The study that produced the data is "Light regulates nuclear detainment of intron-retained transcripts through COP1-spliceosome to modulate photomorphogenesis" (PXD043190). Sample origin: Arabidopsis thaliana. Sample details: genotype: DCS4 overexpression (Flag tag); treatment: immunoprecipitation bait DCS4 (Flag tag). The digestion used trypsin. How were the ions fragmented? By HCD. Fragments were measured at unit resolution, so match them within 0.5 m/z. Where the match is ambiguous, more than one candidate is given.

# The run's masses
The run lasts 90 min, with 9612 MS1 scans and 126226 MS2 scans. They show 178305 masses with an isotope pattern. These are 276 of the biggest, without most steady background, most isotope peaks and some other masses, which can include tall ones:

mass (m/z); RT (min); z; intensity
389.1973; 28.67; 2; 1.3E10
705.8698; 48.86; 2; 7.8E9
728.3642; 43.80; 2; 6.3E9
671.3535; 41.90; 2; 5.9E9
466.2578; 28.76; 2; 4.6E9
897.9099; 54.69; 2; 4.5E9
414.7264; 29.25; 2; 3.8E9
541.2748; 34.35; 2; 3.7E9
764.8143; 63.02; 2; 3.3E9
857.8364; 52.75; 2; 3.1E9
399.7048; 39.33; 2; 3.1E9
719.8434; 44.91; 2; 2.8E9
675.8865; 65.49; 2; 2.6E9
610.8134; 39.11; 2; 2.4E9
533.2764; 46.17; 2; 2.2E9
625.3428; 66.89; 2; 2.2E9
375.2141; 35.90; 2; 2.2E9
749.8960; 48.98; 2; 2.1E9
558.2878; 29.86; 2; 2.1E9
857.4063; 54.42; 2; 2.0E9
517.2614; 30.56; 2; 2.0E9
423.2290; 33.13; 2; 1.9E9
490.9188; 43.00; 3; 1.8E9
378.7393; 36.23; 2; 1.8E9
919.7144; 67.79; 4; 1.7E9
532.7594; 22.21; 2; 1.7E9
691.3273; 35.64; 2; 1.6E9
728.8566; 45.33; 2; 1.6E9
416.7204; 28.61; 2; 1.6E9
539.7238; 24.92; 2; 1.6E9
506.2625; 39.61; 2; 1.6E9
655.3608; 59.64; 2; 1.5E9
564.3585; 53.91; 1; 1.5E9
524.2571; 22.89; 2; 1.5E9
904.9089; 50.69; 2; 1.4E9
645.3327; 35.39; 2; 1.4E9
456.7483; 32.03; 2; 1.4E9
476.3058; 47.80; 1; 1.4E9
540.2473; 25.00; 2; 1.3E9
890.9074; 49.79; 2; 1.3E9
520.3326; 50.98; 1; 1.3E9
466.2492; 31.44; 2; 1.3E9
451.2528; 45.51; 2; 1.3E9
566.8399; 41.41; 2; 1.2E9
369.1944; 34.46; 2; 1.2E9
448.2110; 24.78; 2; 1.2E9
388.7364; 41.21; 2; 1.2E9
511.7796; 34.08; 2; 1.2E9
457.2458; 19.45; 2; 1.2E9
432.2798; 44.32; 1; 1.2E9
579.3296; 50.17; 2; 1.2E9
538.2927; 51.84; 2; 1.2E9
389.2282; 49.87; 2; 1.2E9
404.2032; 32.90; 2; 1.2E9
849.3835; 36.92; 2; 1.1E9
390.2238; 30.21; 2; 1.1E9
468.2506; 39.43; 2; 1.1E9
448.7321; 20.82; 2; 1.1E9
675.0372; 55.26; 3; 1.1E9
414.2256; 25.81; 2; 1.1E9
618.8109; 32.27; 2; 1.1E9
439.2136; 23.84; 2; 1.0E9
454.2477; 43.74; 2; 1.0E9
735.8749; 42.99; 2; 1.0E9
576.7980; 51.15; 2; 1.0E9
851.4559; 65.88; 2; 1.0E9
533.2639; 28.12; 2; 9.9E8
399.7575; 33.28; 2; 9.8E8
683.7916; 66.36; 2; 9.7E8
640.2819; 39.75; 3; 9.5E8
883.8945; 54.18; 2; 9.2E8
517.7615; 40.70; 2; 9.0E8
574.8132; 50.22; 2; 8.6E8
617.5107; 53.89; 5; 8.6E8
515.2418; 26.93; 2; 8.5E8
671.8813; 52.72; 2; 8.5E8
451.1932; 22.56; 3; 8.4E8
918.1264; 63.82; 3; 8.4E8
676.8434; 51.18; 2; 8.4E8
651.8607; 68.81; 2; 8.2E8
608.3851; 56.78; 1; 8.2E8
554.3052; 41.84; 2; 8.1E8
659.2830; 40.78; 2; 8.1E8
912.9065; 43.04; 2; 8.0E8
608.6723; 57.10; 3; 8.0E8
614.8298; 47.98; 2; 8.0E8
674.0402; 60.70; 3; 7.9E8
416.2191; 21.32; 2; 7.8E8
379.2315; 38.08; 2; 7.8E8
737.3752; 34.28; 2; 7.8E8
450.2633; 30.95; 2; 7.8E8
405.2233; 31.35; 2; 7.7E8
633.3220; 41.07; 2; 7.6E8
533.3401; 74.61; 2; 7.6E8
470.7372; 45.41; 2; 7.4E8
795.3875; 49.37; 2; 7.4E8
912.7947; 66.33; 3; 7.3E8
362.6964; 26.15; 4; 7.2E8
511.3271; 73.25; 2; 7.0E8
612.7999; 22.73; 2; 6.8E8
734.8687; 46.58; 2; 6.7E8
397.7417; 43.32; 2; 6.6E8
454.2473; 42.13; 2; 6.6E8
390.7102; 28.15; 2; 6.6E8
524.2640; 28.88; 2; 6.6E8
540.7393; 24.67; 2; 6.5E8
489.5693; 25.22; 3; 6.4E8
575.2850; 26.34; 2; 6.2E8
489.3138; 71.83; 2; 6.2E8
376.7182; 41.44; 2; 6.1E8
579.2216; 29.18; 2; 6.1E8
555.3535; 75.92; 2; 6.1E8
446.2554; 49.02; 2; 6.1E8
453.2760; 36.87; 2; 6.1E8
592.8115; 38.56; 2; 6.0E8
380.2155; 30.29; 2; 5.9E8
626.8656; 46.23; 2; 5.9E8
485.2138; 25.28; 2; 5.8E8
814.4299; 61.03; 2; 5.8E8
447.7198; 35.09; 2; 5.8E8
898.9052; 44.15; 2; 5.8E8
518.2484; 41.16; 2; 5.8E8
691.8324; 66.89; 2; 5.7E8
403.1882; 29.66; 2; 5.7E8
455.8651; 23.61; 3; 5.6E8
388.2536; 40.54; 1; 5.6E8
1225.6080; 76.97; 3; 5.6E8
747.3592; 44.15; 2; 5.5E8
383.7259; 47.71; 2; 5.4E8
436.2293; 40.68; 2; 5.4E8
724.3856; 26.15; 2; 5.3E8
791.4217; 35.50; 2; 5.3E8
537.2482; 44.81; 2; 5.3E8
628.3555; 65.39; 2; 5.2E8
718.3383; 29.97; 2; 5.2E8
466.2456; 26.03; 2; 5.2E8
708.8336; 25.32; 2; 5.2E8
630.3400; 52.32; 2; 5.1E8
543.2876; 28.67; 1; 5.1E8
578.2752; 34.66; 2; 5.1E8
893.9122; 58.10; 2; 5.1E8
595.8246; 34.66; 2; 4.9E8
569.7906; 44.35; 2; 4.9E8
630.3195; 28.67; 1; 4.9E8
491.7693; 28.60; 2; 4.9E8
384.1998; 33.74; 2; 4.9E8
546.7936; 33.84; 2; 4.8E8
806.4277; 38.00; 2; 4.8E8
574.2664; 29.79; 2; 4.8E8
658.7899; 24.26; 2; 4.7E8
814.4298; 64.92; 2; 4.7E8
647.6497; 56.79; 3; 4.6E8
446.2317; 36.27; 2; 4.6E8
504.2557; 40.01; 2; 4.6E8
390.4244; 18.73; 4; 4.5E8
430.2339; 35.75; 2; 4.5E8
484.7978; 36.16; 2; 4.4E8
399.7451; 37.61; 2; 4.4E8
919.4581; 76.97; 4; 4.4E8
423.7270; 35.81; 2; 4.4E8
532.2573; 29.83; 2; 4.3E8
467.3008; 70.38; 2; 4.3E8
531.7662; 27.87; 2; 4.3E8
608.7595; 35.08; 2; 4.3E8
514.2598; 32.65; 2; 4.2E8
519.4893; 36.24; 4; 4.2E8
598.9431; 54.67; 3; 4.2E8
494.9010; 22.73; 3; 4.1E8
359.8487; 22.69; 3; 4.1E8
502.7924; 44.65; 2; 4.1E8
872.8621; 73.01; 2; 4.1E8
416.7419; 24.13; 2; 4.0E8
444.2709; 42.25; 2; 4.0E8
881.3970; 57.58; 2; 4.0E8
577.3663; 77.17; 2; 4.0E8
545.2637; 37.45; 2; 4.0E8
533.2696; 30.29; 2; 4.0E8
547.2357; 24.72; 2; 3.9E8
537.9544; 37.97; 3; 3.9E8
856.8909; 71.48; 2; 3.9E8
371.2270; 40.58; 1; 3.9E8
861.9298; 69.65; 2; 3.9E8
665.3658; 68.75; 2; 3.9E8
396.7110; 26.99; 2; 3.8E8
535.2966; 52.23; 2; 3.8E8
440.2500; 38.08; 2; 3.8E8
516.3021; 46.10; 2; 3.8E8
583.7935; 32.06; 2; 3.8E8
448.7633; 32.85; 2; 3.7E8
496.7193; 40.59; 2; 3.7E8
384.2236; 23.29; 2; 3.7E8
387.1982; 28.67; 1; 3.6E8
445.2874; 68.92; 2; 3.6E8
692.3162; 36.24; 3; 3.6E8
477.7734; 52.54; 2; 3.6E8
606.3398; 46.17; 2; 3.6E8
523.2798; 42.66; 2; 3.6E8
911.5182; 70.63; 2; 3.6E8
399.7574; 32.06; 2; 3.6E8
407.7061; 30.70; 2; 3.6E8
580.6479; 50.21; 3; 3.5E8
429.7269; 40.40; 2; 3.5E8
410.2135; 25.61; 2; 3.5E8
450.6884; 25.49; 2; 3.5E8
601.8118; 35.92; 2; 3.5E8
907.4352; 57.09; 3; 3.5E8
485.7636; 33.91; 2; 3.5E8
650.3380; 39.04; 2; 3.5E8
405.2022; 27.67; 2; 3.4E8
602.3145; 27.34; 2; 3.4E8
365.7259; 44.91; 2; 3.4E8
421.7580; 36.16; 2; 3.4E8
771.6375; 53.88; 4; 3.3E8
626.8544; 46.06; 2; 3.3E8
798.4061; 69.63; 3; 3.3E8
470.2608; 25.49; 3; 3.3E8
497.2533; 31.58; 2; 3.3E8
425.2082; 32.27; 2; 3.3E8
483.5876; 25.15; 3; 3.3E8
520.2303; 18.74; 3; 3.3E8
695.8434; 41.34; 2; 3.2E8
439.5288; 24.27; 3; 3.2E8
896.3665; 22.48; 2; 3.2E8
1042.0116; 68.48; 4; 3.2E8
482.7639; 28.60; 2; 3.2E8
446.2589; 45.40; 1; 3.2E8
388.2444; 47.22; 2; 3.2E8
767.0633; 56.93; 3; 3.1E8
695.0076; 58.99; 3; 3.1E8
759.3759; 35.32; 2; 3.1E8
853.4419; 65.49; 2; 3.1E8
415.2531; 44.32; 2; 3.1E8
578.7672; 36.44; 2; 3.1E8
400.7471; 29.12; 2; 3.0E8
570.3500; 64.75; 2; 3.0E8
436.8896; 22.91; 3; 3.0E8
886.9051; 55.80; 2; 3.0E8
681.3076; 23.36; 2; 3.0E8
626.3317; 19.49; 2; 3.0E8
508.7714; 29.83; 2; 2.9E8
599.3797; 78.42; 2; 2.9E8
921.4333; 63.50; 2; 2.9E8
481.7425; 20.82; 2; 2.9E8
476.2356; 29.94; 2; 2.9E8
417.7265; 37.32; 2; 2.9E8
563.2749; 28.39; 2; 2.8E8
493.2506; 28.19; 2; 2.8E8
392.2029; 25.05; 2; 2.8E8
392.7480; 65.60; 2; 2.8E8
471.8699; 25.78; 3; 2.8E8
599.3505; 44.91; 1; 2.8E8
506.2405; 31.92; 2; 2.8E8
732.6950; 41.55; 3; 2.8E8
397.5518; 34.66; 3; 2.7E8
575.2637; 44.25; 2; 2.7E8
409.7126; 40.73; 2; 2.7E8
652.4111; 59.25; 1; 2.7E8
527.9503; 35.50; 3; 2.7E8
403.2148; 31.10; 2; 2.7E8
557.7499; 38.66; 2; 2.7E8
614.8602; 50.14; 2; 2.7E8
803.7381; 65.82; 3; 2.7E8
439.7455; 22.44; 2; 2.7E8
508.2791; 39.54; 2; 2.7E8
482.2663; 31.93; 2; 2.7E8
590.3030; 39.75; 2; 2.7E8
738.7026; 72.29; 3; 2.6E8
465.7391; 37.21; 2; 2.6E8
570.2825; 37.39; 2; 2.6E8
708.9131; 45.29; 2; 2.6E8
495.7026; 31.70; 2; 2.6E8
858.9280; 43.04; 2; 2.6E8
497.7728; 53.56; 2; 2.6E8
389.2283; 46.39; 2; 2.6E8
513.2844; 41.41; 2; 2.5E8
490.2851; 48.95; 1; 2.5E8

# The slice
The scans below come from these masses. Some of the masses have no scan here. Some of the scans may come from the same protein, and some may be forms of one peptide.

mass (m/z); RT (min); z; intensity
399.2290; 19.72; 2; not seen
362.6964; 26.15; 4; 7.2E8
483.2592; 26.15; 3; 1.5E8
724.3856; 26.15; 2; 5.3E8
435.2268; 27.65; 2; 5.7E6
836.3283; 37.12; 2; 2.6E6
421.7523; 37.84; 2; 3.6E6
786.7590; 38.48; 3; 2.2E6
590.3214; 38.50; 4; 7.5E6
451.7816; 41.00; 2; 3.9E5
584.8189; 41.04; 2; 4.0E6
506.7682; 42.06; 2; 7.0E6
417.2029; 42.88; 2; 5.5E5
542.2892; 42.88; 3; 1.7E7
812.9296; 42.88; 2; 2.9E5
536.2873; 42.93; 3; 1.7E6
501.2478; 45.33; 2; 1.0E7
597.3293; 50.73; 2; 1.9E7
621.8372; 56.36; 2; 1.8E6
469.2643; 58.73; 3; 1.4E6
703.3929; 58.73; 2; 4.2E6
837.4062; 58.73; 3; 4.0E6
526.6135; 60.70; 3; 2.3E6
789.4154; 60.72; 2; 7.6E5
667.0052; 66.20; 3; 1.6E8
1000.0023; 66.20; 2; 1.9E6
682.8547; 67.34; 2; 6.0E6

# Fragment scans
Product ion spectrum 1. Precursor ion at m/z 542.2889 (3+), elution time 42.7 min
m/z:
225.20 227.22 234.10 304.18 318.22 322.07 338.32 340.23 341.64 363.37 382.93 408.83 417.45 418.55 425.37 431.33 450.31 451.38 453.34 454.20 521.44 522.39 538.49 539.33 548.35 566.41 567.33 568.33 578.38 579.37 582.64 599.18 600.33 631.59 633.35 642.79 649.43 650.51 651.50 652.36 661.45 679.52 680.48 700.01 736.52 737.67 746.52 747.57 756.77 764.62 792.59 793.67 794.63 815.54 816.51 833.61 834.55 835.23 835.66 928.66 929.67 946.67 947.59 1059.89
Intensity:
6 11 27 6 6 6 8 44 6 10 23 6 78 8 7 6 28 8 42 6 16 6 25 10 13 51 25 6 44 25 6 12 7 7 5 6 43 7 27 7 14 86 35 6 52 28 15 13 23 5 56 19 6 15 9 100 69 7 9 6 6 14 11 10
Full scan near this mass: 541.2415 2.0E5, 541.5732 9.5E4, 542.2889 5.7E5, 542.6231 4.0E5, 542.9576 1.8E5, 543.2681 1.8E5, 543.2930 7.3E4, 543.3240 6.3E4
Best hit: LLDSHLIPSAGASESK
Confidence in the match: firm, 99%
Peak annotations: b2 at 227.22, b6++ at 340.23, y3 at 363.37, y9++ at 417.45, y4 at 450.31, y4 M+1 at 451.38, y5 at 521.44, y5 M+1 at 522.39, b5-H2O at 548.35, b5 at 566.41, b5 M+1 at 567.33, y6 at 578.38, y12++ at 599.18, y7 at 649.43, y7 M+1 at 650.51, a6 at 651.50, b6-H2O at 661.45, b6 at 679.52, b6 M+1 at 680.48, y14++ at 700.01, y8 at 736.52, y8 M+1 at 737.67, y15++ at 756.77, a7 at 764.62, b7 at 792.59, b7 M+1 at 793.67, y9-H2O at 815.54, y9-H2O M+1 at 816.51, y9 at 833.61, y9 M+1 at 834.55, y10-H2O at 928.66, y10 at 946.67, y10 M+1 at 947.59

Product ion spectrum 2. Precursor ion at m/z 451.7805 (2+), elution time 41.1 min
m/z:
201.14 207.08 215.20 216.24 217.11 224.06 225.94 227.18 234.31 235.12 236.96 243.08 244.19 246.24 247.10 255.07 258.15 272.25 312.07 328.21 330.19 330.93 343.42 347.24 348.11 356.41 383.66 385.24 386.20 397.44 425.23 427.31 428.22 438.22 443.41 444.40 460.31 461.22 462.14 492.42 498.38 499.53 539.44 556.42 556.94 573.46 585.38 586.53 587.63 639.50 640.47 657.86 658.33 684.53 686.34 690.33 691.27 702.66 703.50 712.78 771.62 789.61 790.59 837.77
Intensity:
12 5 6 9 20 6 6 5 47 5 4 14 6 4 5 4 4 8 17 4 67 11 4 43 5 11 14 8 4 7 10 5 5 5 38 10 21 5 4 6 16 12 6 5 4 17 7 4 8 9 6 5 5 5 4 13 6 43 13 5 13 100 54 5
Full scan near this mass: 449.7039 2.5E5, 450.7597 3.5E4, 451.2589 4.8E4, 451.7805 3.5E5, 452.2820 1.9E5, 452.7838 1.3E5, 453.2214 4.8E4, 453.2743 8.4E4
Best hit: ISELIISK
Confidence in the match: firm, 99%
Peak annotations: b2 at 201.14, y2-H2O at 216.24, y2-NH3 at 217.11, y2 at 234.31, b3-H2O at 312.07, b3 at 330.19, y3 at 347.24, b4-H2O at 425.23, y4 at 460.31, y4 M+1 at 461.22, y5 at 573.46, y6-H2O at 684.53, y6 at 702.66, y6 M+1 at 703.50, y7-H2O at 771.62, y7 at 789.61, y7 M+1 at 790.59

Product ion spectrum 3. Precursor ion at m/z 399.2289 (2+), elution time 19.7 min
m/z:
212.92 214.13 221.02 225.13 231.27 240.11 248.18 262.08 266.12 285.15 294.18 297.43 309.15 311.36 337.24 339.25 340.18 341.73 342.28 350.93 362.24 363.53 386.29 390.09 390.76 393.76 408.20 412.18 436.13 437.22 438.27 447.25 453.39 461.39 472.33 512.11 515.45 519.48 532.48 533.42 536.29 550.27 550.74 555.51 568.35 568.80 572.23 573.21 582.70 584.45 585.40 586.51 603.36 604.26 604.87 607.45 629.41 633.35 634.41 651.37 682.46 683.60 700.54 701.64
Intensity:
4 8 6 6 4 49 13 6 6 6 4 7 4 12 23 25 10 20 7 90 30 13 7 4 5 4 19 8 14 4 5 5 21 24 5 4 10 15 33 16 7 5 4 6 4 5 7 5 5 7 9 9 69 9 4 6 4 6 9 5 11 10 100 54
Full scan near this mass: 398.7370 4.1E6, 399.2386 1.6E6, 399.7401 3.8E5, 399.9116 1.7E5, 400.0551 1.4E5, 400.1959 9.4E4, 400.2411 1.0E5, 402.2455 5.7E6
Best hit: PPAAVNTK
Confidence in the match: firm, 99%
Peak annotations: y2 or b3-H2O at 248.18, b3 at 266.12, b4 at 337.24, y7++ at 350.93, y3 at 362.24, b5 at 436.13, b5 M+1 at 437.22, y4 at 461.39, y5 at 532.48, b6 at 550.27, y6-H2O at 585.40, y6 at 603.36, y6 M+1 at 604.26, b7-H2O at 633.35, b7-NH3 at 634.41, b7 at 651.37, y7-H2O at 682.46, y7 at 700.54, y7 M+1 at 701.64

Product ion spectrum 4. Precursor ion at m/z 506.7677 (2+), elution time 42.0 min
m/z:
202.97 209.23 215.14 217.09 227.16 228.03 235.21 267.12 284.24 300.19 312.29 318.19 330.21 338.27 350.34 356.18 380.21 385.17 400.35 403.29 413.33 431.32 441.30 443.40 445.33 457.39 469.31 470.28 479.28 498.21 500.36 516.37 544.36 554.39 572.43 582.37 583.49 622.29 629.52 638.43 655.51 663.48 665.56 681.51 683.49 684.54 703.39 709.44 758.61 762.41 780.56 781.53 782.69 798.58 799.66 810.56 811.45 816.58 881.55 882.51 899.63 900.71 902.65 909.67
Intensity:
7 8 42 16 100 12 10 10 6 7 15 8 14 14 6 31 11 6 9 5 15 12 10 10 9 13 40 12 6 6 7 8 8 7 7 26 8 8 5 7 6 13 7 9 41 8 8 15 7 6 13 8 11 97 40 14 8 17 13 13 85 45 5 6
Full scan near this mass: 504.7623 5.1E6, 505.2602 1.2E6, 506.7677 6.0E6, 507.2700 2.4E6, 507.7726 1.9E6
Best hit: ITDTILEHA
Confidence in the match: firm, 99%
Peak annotations: y2-H2O at 209.23, b2 at 215.14, y2 at 227.16, y4++ at 235.21, b3-H2O at 312.29, b3 at 330.21, y3-H2O at 338.27, y3 at 356.18, a4 at 403.29, b4-H2O at 413.33, b4 at 431.32, y4 at 469.31, y4 M+1 at 470.28, a5 at 516.37, b5 at 544.36, y5 at 582.37, y5 M+1 at 583.49, a6 at 629.52, y6-H2O at 665.56, y6 at 683.49, y6 M+1 at 684.54, y7 at 798.58, y7 M+1 at 799.66, y8 at 899.63, y8 M+1 at 900.71

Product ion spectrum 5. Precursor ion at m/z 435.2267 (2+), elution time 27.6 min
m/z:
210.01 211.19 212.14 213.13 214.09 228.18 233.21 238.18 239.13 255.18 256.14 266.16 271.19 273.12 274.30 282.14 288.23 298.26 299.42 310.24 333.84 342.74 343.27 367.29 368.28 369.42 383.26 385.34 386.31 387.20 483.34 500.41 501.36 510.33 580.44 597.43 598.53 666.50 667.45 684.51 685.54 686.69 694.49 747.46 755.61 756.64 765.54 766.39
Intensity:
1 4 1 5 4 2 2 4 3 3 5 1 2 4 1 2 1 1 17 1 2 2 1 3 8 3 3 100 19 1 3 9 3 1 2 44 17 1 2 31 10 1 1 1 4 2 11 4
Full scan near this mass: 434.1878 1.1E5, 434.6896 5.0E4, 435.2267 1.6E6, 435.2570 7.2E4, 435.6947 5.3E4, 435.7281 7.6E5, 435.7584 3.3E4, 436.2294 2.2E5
Best hit: NASPDPLR
Confidence in the match: firm, 99%
Peak annotations: b3-H2O at 255.18, b3-NH3 at 256.14, b3 at 273.12, y5++ at 299.42, y3-H2O at 367.29, y3-NH3 at 368.28, y3 at 385.34, y3 M+1 at 386.31, y4-NH3 at 483.34, y4 at 500.41, y4 M+1 at 501.36, y5 at 597.43, y5 M+1 at 598.53, y6 at 684.51, y6 M+1 at 685.54, y7 at 755.61, y7 M+1 at 756.64

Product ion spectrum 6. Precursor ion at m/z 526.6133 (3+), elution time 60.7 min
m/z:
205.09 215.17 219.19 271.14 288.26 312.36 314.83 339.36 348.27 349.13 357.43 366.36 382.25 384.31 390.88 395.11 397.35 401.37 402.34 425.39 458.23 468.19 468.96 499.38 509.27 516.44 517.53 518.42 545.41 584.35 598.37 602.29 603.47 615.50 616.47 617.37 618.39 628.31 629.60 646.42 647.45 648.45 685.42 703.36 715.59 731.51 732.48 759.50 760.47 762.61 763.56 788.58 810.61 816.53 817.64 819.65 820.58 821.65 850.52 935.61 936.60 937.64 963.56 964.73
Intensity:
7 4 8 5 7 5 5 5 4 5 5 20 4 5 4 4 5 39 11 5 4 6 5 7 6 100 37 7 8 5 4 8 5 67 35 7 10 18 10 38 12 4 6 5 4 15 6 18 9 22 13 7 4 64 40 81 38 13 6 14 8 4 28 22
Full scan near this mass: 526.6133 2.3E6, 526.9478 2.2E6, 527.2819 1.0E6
Best hit: GDRESTLGFVDLLR
Confidence in the match: firm, 99%
Peak annotations: y2 at 288.26, y3 at 401.37, y3 M+1 at 402.34, b4 at 458.23, y4-NH3 at 499.38, y4 at 516.44, b5 at 545.41, y5 at 615.50, y5 M+1 at 616.47, a6 at 618.39, b6-H2O at 628.31, b6 at 646.42, b6 M+1 at 647.45, a7 at 731.51, b7 at 759.50, b7 M+1 at 760.47, y6 at 762.61, y6 M+1 at 763.56, b8 at 816.53, b8 M+1 at 817.64, y7 at 819.65, y7 M+1 at 820.58, a9 at 935.61, b9 at 963.56

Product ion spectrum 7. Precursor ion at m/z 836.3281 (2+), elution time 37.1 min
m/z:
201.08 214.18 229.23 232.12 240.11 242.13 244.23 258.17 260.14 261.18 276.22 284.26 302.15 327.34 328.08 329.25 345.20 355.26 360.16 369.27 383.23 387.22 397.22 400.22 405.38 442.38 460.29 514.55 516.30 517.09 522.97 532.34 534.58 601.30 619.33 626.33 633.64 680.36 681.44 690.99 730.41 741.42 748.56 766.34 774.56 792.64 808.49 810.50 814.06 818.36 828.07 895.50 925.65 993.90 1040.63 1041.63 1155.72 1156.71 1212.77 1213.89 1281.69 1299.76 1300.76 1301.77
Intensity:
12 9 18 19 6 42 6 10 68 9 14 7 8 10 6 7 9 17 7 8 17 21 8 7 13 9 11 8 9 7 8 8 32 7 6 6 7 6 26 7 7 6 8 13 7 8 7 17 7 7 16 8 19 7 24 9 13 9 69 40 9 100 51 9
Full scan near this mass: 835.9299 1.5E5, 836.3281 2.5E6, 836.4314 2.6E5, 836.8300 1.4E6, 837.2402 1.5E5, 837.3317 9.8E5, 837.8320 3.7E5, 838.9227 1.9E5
Best hit: DGSLSGDDDEFEEEK
Confidence in the match: firm, 99%
Peak annotations: a3 at 232.12, b3-H2O at 242.13, b3 at 260.14, y2 at 276.22, b4-H2O at 355.26, y3-H2O at 387.22, y3 at 405.38, b5-H2O at 442.38, b5 at 460.29, y4-H2O at 516.30, y4 at 534.58, y5 at 681.44, y6-H2O at 792.64, y6 at 810.50, y7 at 925.65, y8 at 1040.63, y8 M+1 at 1041.63, y9 at 1155.72, y9 M+1 at 1156.71, y10 at 1212.77, y10 M+1 at 1213.89, y11-H2O at 1281.69, y11 at 1299.76, y11 M+1 at 1300.76

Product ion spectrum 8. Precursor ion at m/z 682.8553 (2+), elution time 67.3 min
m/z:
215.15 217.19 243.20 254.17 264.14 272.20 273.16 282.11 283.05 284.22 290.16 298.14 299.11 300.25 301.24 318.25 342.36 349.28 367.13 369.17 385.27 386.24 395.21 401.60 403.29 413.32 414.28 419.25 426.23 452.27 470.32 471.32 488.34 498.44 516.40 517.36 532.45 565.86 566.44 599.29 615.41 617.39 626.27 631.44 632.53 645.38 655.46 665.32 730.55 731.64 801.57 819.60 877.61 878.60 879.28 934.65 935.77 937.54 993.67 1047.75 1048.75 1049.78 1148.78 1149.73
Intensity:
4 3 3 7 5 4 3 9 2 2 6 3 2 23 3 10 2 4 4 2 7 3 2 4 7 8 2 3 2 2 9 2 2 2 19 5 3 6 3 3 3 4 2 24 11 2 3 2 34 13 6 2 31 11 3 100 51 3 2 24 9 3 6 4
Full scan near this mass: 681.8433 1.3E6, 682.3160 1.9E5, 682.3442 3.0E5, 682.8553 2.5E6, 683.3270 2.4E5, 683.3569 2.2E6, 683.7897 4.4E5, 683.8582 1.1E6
Best hit: ESTLGFVDLLRD
Confidence in the match: firm, 99%
Peak annotations: b2 at 217.19, y2-H2O at 272.20, b3-H2O at 300.25, b3 at 318.25, y3-H2O at 385.27, b4-H2O at 413.32, b5-H2O at 470.32, b5 at 488.34, y4-H2O at 498.44, y4 at 516.40, y4 M+1 at 517.36, b6-H2O at 617.39, y5 at 631.44, y5 M+1 at 632.53, y6 at 730.55, y6 M+1 at 731.64, y7 at 877.61, y7 M+1 at 878.60, y8 at 934.65, y8 M+1 at 935.77, y9 at 1047.75, y9 M+1 at 1048.75, y10 at 1148.78, y10 M+1 at 1149.73

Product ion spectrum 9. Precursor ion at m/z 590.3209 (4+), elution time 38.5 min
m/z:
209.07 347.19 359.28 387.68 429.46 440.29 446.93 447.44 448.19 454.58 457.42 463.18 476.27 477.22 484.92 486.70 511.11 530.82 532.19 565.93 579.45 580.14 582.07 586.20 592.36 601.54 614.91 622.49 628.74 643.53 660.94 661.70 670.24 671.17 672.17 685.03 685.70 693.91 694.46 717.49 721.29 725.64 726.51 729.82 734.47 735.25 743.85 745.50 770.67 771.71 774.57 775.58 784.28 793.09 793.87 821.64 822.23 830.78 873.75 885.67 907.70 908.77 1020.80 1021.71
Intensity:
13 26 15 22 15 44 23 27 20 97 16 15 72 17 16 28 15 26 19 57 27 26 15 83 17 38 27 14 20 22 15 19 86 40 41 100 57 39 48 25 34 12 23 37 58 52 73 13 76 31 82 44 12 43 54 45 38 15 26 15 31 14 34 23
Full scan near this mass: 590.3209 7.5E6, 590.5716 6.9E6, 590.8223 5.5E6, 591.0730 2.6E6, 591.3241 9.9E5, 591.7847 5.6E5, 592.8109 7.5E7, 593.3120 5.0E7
Best hit: ALRLSGGDHIHAGTVVGKLEGDR
Confidence in the match: firm, 99%
Peak annotations: y3 at 347.19, b4 or b9++ at 454.58, b14+++ at 463.18, y4 at 476.27, y4 M+1 at 477.22, y14+++ at 484.92, b10++ at 511.11, y11++ at 565.93, b11++ at 579.45, prec-H2O++++ at 586.20, y12++ at 601.54, b12++ at 614.91, b19+++ at 628.74, b13++ at 643.53, y13++ at 670.24, b14++ at 693.91, y6 at 717.49, y14++ at 726.51, b15++ at 743.85, b8 at 770.67, b8 M+1 at 771.71, y7 at 774.57, y7 M+1 at 775.58, b16-H2O++ at 784.28, b16++ at 793.09, b17++ at 821.64, y8 at 873.75, b18++ at 885.67, b9 at 907.70, b9 M+1 at 908.77, b10 at 1020.80, b10 M+1 at 1021.71

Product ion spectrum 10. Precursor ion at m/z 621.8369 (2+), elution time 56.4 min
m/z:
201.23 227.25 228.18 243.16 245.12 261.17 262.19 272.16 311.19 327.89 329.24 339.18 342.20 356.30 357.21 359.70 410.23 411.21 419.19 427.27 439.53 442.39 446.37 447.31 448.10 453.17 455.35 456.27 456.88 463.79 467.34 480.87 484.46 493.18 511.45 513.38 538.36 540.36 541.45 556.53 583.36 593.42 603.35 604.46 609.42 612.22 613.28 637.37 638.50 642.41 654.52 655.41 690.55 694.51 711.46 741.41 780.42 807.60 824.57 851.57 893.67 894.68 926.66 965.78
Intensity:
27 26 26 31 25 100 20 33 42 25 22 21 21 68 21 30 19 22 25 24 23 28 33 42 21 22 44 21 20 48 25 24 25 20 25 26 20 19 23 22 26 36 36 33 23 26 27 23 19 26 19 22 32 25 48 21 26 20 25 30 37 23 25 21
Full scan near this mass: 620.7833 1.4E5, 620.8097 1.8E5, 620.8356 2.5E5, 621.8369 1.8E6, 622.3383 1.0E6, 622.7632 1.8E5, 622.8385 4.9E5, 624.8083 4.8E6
Best hit: LNQVQAGLSALE
Confidence in the match: firm, 99%
Peak annotations: b2 at 228.18, y2 at 261.17, b3-NH3 at 339.18, b3 at 356.30, b3 M+1 at 357.21, y4 at 419.19, a4 at 427.27, b4 at 455.35, b5 at 583.36, b6-NH3 at 637.37, y7-H2O at 642.41, b6 at 654.52, b7 at 711.46, b8 at 824.57

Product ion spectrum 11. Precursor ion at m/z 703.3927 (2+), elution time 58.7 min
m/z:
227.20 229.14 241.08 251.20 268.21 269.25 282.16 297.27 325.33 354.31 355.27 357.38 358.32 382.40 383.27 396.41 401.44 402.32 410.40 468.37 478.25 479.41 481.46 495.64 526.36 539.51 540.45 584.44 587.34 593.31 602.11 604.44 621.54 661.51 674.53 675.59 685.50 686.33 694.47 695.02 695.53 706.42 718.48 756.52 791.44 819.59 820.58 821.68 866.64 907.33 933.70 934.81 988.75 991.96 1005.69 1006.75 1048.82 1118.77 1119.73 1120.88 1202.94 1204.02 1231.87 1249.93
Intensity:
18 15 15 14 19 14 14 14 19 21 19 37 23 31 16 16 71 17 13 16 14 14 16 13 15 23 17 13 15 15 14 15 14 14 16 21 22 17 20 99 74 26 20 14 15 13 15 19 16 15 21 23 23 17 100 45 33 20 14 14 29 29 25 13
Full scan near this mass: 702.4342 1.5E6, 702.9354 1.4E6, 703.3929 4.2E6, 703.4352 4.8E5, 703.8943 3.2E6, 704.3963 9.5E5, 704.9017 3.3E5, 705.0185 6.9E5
Relative to scan 6, this peptide measures about 172.05 Da lighter. Shared peaks include that scan's y3 and y7. Shifted by that mass: that scan's b7 to 587.34 (b5 here), b9 to 791.44 (b7 here).
Best hit: RESTLGFVDLLR
Confidence in the match: firm, 99%
Peak annotations: b2-H2O at 268.21, y3 at 401.44, y3 M+1 at 402.32, y7++ at 410.40, b5 at 587.34, prec-H2O++ at 694.47, b7 at 791.44, y7 at 819.59, b9 at 1005.69, b9 M+1 at 1006.75, b10 at 1118.77, b10 M+1 at 1119.73, y10 at 1120.88, b11 at 1231.87, y11 at 1249.93

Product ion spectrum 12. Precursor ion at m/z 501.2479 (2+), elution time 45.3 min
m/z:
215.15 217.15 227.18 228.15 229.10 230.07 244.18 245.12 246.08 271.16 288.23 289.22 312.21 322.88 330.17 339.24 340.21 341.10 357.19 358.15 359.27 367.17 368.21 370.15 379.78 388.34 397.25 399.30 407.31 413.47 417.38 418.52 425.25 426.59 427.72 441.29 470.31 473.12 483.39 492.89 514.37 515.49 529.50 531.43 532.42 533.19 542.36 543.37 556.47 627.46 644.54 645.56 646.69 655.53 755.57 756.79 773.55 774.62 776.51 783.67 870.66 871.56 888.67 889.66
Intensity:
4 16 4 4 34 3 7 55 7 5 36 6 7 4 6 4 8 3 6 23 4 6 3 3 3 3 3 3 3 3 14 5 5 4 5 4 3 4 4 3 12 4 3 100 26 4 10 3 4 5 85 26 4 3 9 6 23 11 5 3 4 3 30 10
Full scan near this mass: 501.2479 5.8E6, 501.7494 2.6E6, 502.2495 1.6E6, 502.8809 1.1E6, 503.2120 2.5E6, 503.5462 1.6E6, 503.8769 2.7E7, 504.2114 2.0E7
Best hit: (+42.01)-ADEINEIR
Confidence in the match: firm, 99%
Peak annotations: b2 at 229.10, y2 at 288.23, a3 at 330.17, b3-H2O at 340.21, b3 at 358.15, b3 M+1 at 359.27, y3 at 417.38, y3 M+1 at 418.52, y4-NH3 at 514.37, y4-NH3 M+1 at 515.49, y4 at 531.43, y4 M+1 at 532.42, y5-NH3 at 627.46, y5 at 644.54, y5 M+1 at 645.56, y6-H2O at 755.57, y6 at 773.55, y6 M+1 at 774.62, y7 at 888.67, y7 M+1 at 889.66

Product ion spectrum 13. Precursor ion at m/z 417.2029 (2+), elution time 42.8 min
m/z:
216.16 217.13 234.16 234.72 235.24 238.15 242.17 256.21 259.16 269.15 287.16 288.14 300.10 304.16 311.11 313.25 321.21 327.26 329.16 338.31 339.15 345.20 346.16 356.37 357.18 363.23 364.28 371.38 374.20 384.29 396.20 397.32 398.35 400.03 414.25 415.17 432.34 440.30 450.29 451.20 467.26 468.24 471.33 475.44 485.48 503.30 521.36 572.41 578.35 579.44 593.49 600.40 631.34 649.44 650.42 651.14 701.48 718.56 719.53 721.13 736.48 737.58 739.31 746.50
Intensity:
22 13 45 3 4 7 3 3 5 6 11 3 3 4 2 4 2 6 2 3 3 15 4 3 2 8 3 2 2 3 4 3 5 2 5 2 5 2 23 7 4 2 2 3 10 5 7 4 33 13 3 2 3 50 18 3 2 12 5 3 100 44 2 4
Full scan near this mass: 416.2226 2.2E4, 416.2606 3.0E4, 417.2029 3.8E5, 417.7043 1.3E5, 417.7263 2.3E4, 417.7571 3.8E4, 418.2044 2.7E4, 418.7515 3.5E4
Relative to scan 1, the neutral mass is about 791.45 Da lighter. The two peak together, so the shorter may have broken off the longer in the ion source. Shared peaks include that scan's y3, y4, y5, y6, y7 and y8.
Best hit: PSAGASESK
Confidence in the match: firm, 99%
Peak annotations: y2-H2O at 216.16, y2 at 234.16, b3-H2O at 238.15, b3 at 256.21, b4 at 313.25, y3-H2O at 345.20, y3 at 363.23, y3 M+1 at 364.28, b5 at 384.29, y4 at 450.29, y4 M+1 at 451.20, b6 at 471.33, y5-H2O at 503.30, y5 at 521.36, y6 at 578.35, y6 M+1 at 579.44, b7 at 600.40, y7-H2O at 631.34, y7 at 649.44, y7 M+1 at 650.42, y8 at 736.48, y8 M+1 at 737.58

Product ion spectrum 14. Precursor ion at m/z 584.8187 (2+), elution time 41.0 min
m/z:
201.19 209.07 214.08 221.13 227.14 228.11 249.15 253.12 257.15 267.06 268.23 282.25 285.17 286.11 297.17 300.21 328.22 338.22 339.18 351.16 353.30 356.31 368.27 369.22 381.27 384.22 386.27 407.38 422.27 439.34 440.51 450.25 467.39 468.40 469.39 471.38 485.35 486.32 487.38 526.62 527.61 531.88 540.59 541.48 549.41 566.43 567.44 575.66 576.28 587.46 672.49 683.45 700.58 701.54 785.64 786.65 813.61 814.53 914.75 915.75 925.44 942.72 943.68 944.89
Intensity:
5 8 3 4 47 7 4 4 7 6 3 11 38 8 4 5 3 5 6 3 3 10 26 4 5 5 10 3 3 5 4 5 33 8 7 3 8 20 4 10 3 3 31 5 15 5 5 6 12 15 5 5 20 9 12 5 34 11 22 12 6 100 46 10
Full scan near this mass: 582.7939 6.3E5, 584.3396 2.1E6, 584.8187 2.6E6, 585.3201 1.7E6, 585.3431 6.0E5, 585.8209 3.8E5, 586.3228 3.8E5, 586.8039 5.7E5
Compared with scan 4, this peptide measures about 156.10 Da heavier. The peaks in common include that scan's y2 and y3. Moved by the same mass: that scan's b3 to 486.32 (b4 here), b4 to 587.46 (b5 here), b5 to 700.58 (b6 here).
Best hit: RITDTILEHA
Confidence in the match: firm, 99%
Peak annotations: y2 at 227.14, y3-H2O at 338.22, b3-H2O at 353.30, y3 at 356.31, b4 at 486.32, b4 M+1 at 487.38, b9++ at 540.59, prec-H2O++ at 576.28, b5 at 587.46, b6 at 700.58, b6 M+1 at 701.54, a7 at 785.64, b7 at 813.61, b7 M+1 at 814.53, a8 at 914.75, b8 at 942.72, b8 M+1 at 943.68

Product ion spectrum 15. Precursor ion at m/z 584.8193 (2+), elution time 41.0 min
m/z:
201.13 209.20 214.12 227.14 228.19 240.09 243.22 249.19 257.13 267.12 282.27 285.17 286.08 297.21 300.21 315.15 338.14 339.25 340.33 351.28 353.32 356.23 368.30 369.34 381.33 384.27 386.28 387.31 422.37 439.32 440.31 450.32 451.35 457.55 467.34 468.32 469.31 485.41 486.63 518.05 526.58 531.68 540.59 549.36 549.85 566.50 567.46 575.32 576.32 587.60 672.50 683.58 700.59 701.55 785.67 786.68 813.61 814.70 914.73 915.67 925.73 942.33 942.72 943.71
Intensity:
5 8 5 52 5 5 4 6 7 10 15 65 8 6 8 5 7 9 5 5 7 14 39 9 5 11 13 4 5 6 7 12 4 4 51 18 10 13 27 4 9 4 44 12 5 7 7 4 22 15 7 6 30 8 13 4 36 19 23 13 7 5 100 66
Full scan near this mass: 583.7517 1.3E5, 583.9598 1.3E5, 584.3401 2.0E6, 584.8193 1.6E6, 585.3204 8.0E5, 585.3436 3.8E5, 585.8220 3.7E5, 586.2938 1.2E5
Same precursor as scan 14 and at about the same time. Recurring here: scan 14's b4, b5, b6, b7, b8, b9++, y2 and y3.
Best hit: RITDTILEHA
Confidence in the match: firm, 99%
Peak annotations: y2-H2O at 209.20, y2 at 227.14, b3-H2O at 353.32, y3 at 356.23, y8++ at 450.32, b4 at 486.63, b9++ at 540.59, b5 at 587.60, b6 at 700.59, b6 M+1 at 701.55, a7 at 785.67, b7 at 813.61, b7 M+1 at 814.70, a8 at 914.73, b8-NH3 at 925.73, b8 at 942.72, b8 M+1 at 943.71

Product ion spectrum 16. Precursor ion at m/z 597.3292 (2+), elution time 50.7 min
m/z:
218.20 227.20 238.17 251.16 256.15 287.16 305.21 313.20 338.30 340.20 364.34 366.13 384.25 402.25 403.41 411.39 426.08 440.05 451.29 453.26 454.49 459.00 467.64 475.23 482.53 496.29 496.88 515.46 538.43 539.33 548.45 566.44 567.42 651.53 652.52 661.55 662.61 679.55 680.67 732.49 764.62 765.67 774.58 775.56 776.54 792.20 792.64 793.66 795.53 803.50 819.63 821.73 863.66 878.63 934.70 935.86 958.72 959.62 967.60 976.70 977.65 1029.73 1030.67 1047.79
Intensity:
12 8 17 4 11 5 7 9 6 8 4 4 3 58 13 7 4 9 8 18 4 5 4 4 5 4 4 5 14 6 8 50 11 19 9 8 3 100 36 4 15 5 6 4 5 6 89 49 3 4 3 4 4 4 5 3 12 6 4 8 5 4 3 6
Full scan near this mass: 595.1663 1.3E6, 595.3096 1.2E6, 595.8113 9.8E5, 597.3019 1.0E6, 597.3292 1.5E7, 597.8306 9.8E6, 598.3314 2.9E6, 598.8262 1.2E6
Compared with scan 1, this peptide measures about 431.20 Da lighter. The peaks in common include scan 1's b2, b5, b6 and b7. Moved by the same mass: that scan's y7 to 218.20 (y3 here), y8 to 305.21 (y4 here), y9 to 402.25 (y5 here), y10 to 515.46 (y6 here).
Best hit: LLDSHLIPSAGA
Confidence in the match: firm, 99%
Peak annotations: y3 at 218.20, b2 at 227.20, y4 at 305.21, y5-H2O at 384.25, y5 at 402.25, y5 M+1 at 403.41, b4-H2O at 411.39, y6 at 515.46, a5 at 538.43, b5-H2O at 548.45, b5 at 566.44, b5 M+1 at 567.42, a6 at 651.53, b6-H2O at 661.55, b6-H2O M+1 at 662.61, b6 at 679.55, b6 M+1 at 680.67, a7 at 764.62, b7-H2O at 774.58, b7-H2O M+1 at 775.56, b7 at 792.64, b7 M+1 at 793.66, b9-H2O at 958.72, b9-H2O M+1 at 959.62, y10 at 967.60, b9 at 976.70, b9 M+1 at 977.65, b10-H2O at 1029.73, b10-H2O M+1 at 1030.67, b10 at 1047.79

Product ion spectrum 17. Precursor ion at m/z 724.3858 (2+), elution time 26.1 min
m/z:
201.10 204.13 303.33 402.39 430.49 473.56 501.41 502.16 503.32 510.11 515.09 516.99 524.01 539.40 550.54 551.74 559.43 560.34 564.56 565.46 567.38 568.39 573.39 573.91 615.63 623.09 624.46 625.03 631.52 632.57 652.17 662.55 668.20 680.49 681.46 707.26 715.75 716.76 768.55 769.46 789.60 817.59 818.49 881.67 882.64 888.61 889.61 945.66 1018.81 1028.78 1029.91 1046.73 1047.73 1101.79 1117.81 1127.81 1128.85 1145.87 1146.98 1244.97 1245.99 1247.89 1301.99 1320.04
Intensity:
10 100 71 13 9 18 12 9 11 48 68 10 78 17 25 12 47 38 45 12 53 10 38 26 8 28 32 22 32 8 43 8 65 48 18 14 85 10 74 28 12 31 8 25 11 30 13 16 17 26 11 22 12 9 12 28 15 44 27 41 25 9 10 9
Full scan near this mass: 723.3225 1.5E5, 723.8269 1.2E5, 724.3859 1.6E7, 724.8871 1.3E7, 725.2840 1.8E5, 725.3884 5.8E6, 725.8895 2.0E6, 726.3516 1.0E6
Best hit: LSGGDHIHAGTVVGK
Confidence in the match: firm, 99%
Peak annotations: b2 at 201.10, y2 at 204.13, y3 at 303.33, y4 at 402.39, b5 at 430.49, b10++ at 473.56, y5 at 503.32, y10++ at 510.11, b11++ at 524.01, a6 at 539.40, b6 at 567.38, b6 M+1 at 568.39, b12++ at 573.39, b13++ at 623.09, y13++ at 624.46, y7 at 631.52, y7 M+1 at 632.57, b7-H2O at 662.55, y14++ at 668.20, b7 at 680.49, b7 M+1 at 681.46, prec-H2O++ at 715.75, y8 at 768.55, y8 M+1 at 769.46, b8 at 817.59, b8 M+1 at 818.49, y9 at 881.67, y9 M+1 at 882.64, b9 at 888.61, b9 M+1 at 889.61, b10 at 945.66, y10 at 1018.81, b11 at 1046.73, b11 M+1 at 1047.73, b12-H2O at 1127.81, b12-H2O M+1 at 1128.85, b12 at 1145.87, b12 M+1 at 1146.98, b13 at 1244.97, b13 M+1 at 1245.99, y13 at 1247.89, b14 at 1301.99

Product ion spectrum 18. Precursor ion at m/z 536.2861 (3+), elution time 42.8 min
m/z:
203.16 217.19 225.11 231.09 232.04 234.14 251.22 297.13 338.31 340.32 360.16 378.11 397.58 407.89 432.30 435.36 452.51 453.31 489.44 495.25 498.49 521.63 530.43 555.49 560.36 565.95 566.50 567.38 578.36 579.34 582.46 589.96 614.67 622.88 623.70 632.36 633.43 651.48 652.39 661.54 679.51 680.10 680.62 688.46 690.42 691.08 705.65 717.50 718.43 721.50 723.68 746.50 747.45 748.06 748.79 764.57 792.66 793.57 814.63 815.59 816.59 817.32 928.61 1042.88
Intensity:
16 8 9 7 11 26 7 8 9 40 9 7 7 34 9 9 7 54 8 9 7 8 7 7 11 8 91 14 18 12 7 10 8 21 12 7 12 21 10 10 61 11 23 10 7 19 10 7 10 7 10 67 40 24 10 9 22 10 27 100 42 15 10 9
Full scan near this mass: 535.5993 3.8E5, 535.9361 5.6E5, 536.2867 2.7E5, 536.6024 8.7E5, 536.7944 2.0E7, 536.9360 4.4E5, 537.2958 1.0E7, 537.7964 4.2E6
Relative to scan 1, this peptide measures about 18.01 Da lighter. Shared peaks include that scan's b5, b6, b6++, b7 and y6. Moved by the same mass, divided by the ion's charge: scan 1's y8 to 718.43, y9 to 815.59, y10 to 928.61, y12++ to 589.96, y14++ to 691.08.
Best hit: LLDSHLIPS(-18.01)AGASESK
Confidence in the match: good, 85%
Peak annotations: y2-NH3 at 217.19, y2 at 234.14, b6++ at 340.32, y8++ at 360.16, y4-H2O at 432.30, prec-H2O+++ at 530.43, y6-H2O at 560.36, b5 at 566.50, b5 M+1 at 567.38, y6 at 578.36, y12++ at 589.96, b13++ at 622.88, y7-NH3 at 632.36, y13++ at 633.43, a6 at 651.48, b6-H2O at 661.54, b6 at 679.51, y14++ at 691.08, y8 at 718.43, a7 at 764.57, b7 at 792.66, b7 M+1 at 793.57, y9 at 815.59, y9 M+1 at 816.59, y10 at 928.61

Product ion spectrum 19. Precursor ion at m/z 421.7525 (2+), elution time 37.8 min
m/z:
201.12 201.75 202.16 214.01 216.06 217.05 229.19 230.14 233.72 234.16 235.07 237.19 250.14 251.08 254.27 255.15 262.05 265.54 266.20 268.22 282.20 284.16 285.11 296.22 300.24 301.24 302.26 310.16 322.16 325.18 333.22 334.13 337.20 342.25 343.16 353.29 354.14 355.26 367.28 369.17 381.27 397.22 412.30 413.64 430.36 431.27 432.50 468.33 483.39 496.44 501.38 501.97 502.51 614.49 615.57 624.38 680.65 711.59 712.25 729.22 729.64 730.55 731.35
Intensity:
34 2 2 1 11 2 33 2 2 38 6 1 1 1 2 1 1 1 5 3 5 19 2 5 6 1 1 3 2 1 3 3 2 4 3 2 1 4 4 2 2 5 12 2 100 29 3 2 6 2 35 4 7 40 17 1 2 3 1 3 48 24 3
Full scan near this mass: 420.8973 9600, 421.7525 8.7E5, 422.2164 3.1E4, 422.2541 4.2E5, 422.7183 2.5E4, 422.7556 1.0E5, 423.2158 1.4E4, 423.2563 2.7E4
Best hit: LDLAPVSK
Confidence in the match: firm, 99%
Peak annotations: a2 at 201.12, y4++ or y2-H2O at 216.06, b2 at 229.19, y2 at 234.16, y3 at 333.22, b3 at 342.25, y4-H2O at 412.30, y4 at 430.36, y4 M+1 at 431.27, y5-H2O at 483.39, y5 at 501.38, y6 at 614.49, y6 M+1 at 615.57, y7 at 729.64, y7 M+1 at 730.55

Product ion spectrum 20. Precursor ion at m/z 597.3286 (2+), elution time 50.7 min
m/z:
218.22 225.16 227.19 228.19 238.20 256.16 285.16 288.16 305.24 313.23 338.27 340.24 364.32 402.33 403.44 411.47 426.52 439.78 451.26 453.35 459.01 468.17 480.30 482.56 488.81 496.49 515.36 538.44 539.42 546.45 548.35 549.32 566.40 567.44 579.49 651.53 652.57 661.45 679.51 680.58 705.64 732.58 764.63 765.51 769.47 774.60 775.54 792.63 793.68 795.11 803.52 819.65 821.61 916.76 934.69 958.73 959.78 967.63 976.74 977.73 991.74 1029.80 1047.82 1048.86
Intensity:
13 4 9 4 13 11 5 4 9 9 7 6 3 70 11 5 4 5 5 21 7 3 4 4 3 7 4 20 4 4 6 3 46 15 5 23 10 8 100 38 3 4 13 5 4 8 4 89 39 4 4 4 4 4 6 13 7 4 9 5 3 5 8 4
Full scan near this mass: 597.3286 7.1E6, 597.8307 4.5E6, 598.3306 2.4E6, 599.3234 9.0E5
The same precursor as scan 16 and at about the same time. Recurring here: that scan's b7, b9, b10, y3, y4, y5, y6 and y10.
Best hit: LLDSHLIPSAGA
Confidence in the match: firm, 99%
Peak annotations: y3 at 218.22, b2 at 227.19, y4 at 305.24, y5 at 402.33, y5 M+1 at 403.44, b4-H2O at 411.47, y6 at 515.36, a5 at 538.44, b5-H2O at 548.35, b5 at 566.40, b5 M+1 at 567.44, a6 at 651.53, b6-H2O at 661.45, b6 at 679.51, b6 M+1 at 680.58, a7 at 764.63, b7-H2O at 774.60, b7-H2O M+1 at 775.54, b7 at 792.63, b7 M+1 at 793.68, b9-H2O at 958.73, b9-H2O M+1 at 959.78, y10 at 967.63, b9 at 976.74, b9 M+1 at 977.73, b10 at 1047.82, b10 M+1 at 1048.86

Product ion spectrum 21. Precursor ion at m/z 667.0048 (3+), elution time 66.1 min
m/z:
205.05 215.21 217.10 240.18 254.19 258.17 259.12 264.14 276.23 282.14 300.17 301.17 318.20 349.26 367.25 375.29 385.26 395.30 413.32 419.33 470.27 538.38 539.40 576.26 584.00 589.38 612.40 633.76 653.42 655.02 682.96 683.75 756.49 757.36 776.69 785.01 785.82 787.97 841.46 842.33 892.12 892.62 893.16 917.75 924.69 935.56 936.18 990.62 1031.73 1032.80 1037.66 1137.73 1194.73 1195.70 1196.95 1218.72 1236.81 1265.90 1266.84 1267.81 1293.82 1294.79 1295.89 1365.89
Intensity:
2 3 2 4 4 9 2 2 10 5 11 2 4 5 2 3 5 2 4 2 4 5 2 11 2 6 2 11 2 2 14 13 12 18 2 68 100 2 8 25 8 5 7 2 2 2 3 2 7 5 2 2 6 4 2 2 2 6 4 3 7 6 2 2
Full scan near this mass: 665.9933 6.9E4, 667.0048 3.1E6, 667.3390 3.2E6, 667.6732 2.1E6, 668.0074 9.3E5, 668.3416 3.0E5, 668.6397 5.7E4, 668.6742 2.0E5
Against scan 8, the neutral mass is about 634.30 Da heavier. Shared peaks include scan 8's b2 and b3. Shifted by that mass: that scan's y5 to 1265.90 (y10 here).
Best hit: ESTLGFVDLLRDDYVEK
Confidence in the match: firm, 99%
Peak annotations: b2 at 217.10, y2-H2O at 258.17, y2 at 276.23, b3-H2O at 300.17, b3 at 318.20, y3 at 375.29, b4-H2O at 413.32, b5-H2O at 470.27, y9++ at 576.26, y10++ at 633.76, y5 at 653.42, y11++ at 682.96, y12++ at 756.49, y13++ at 785.01, y14++ at 841.46, y15++ at 892.12, y16++ at 935.56, y8 at 1037.66, y10 at 1265.90, y10 M+1 at 1266.84

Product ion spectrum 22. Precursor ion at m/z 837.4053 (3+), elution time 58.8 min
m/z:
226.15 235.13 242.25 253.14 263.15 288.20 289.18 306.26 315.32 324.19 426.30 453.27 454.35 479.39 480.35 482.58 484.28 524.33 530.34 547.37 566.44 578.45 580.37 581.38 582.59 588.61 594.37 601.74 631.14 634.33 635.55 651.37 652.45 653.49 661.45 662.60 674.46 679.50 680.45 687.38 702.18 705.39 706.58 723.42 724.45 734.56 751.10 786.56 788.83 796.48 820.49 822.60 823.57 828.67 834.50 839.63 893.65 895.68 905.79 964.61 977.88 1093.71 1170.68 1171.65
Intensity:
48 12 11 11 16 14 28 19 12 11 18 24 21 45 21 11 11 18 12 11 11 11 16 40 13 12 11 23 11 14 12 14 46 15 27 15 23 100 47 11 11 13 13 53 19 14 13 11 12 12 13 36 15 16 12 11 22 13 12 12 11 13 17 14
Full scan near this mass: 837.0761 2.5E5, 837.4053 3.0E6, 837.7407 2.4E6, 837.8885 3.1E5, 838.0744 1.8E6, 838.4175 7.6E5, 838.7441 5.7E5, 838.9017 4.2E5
Best hit: VTPQPGVPPEEAGAAVAAESSTGTWT
Confidence in the match: tentative, 60%
Peak annotations: y2-H2O at 288.20, y2 at 306.26, b4 at 426.30, y5-H2O at 547.37, b6 at 580.37, y6 at 652.45, y6 M+1 at 653.49, b7-H2O at 661.45, b7-H2O M+1 at 662.60, b7 at 679.50, b7 M+1 at 680.45, b16++ at 751.10, b17++ at 786.56, b21-H2O++ at 964.61

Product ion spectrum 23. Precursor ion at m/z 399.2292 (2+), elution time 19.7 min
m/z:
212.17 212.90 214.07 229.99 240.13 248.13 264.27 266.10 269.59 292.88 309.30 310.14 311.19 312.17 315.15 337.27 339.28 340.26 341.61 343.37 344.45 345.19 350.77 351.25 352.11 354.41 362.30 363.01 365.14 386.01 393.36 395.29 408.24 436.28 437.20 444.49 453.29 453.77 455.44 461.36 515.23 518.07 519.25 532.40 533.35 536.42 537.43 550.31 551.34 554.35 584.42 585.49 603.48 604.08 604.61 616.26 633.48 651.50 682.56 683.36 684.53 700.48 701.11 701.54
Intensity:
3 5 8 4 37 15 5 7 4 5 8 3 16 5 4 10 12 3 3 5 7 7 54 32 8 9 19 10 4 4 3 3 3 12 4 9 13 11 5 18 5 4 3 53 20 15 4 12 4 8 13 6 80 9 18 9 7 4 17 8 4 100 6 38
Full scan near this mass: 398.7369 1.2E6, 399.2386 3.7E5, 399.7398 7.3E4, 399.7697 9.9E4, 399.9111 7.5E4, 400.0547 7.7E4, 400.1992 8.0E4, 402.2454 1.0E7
Same precursor as scan 3 and at about the same time. Shared peaks include that scan's b6, b7, y3, y4, y5, y6, y7 and y7++.
Best hit: PPAAVNTK
Confidence in the match: firm, 99%
Peak annotations: b3-H2O or y2 at 248.13, a4 at 309.30, b4 at 337.27, y7++ at 350.77, y3 at 362.30, b5 at 436.28, b5 M+1 at 437.20, y4 at 461.36, y5 at 532.40, b6 at 550.31, b6 M+1 at 551.34, y6 at 603.48, b7-H2O at 633.48, b7 at 651.50, y7 at 700.48

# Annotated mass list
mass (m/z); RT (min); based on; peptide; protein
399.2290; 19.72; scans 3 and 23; PPAAVNTK; hypothetical protein (A0A178WD38)
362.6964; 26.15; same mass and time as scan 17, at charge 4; LSGGDHIHAGTVVGK; rbcL
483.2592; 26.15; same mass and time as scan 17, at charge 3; LSGGDHIHAGTVVGK; rbcL
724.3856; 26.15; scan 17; LSGGDHIHAGTVVGK; rbcL
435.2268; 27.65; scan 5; NASPDPLR; GLUTRBP
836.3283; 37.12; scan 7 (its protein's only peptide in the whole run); DGSLSGDDDEFEEEK; NAD(P)-binding domain-containing protein (A0A5S9WTS3) (rests on one peptide)
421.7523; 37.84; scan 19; LDLAPVSK; PDS5A
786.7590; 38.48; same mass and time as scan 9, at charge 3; ALRLSGGDHIHAGTVVGKLEGDR; rbcL
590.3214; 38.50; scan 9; ALRLSGGDHIHAGTVVGKLEGDR; rbcL
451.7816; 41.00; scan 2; ISELIISK; ZW10
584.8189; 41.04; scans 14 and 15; RITDTILEHA; F21M12.12
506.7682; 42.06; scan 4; ITDTILEHA; F21M12.12
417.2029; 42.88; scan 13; PSAGASESK; GRF6
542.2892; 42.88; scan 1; LLDSHLIPSAGASESK; GRF6
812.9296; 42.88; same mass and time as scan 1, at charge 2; LLDSHLIPSAGASESK; GRF6
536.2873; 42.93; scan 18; LLDSHLIPS(-18.01)AGASESK; GRF6
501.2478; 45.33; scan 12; (+42.01)-ADEINEIR; EIF2B
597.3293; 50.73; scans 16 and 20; LLDSHLIPSAGA; GRF6
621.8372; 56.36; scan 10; LNQVQAGLSALE; MET1
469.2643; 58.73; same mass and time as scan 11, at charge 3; RESTLGFVDLLR; rbcL
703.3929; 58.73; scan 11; RESTLGFVDLLR; rbcL
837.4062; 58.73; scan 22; VTPQPGVPPEEAGAAVAAESSTGTWT (uncertain); rbcL, if the peptide is right
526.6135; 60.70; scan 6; GDRESTLGFVDLLR; rbcL
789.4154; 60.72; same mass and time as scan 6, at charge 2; GDRESTLGFVDLLR; rbcL
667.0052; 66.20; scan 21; ESTLGFVDLLRDDYVEK; rbcL
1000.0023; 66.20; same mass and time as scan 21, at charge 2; ESTLGFVDLLRDDYVEK; rbcL
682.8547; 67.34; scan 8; ESTLGFVDLLRD; rbcL

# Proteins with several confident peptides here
- Scans 1, 13, 16, 18 and 20: 3 peptides of 14-3-3-like protein G-BOX factor 14 lambda (GRF6, P48349). These scans cover residues 109-124 of its 248 residues.
- Scans 4, 14 and 15: 2 peptides of F21M12.12 protein (F21M12.12, O04495). These scans cover residues 85-94 of its 174 residues.
- Scans 6, 8, 9, 11, 17 and 21: 6 peptides of Ribulose bisphosphate carboxylase large chain (rbcL, O03042). These scans cover residues 317-356 of its 479 residues. Scan 22 may belong here too.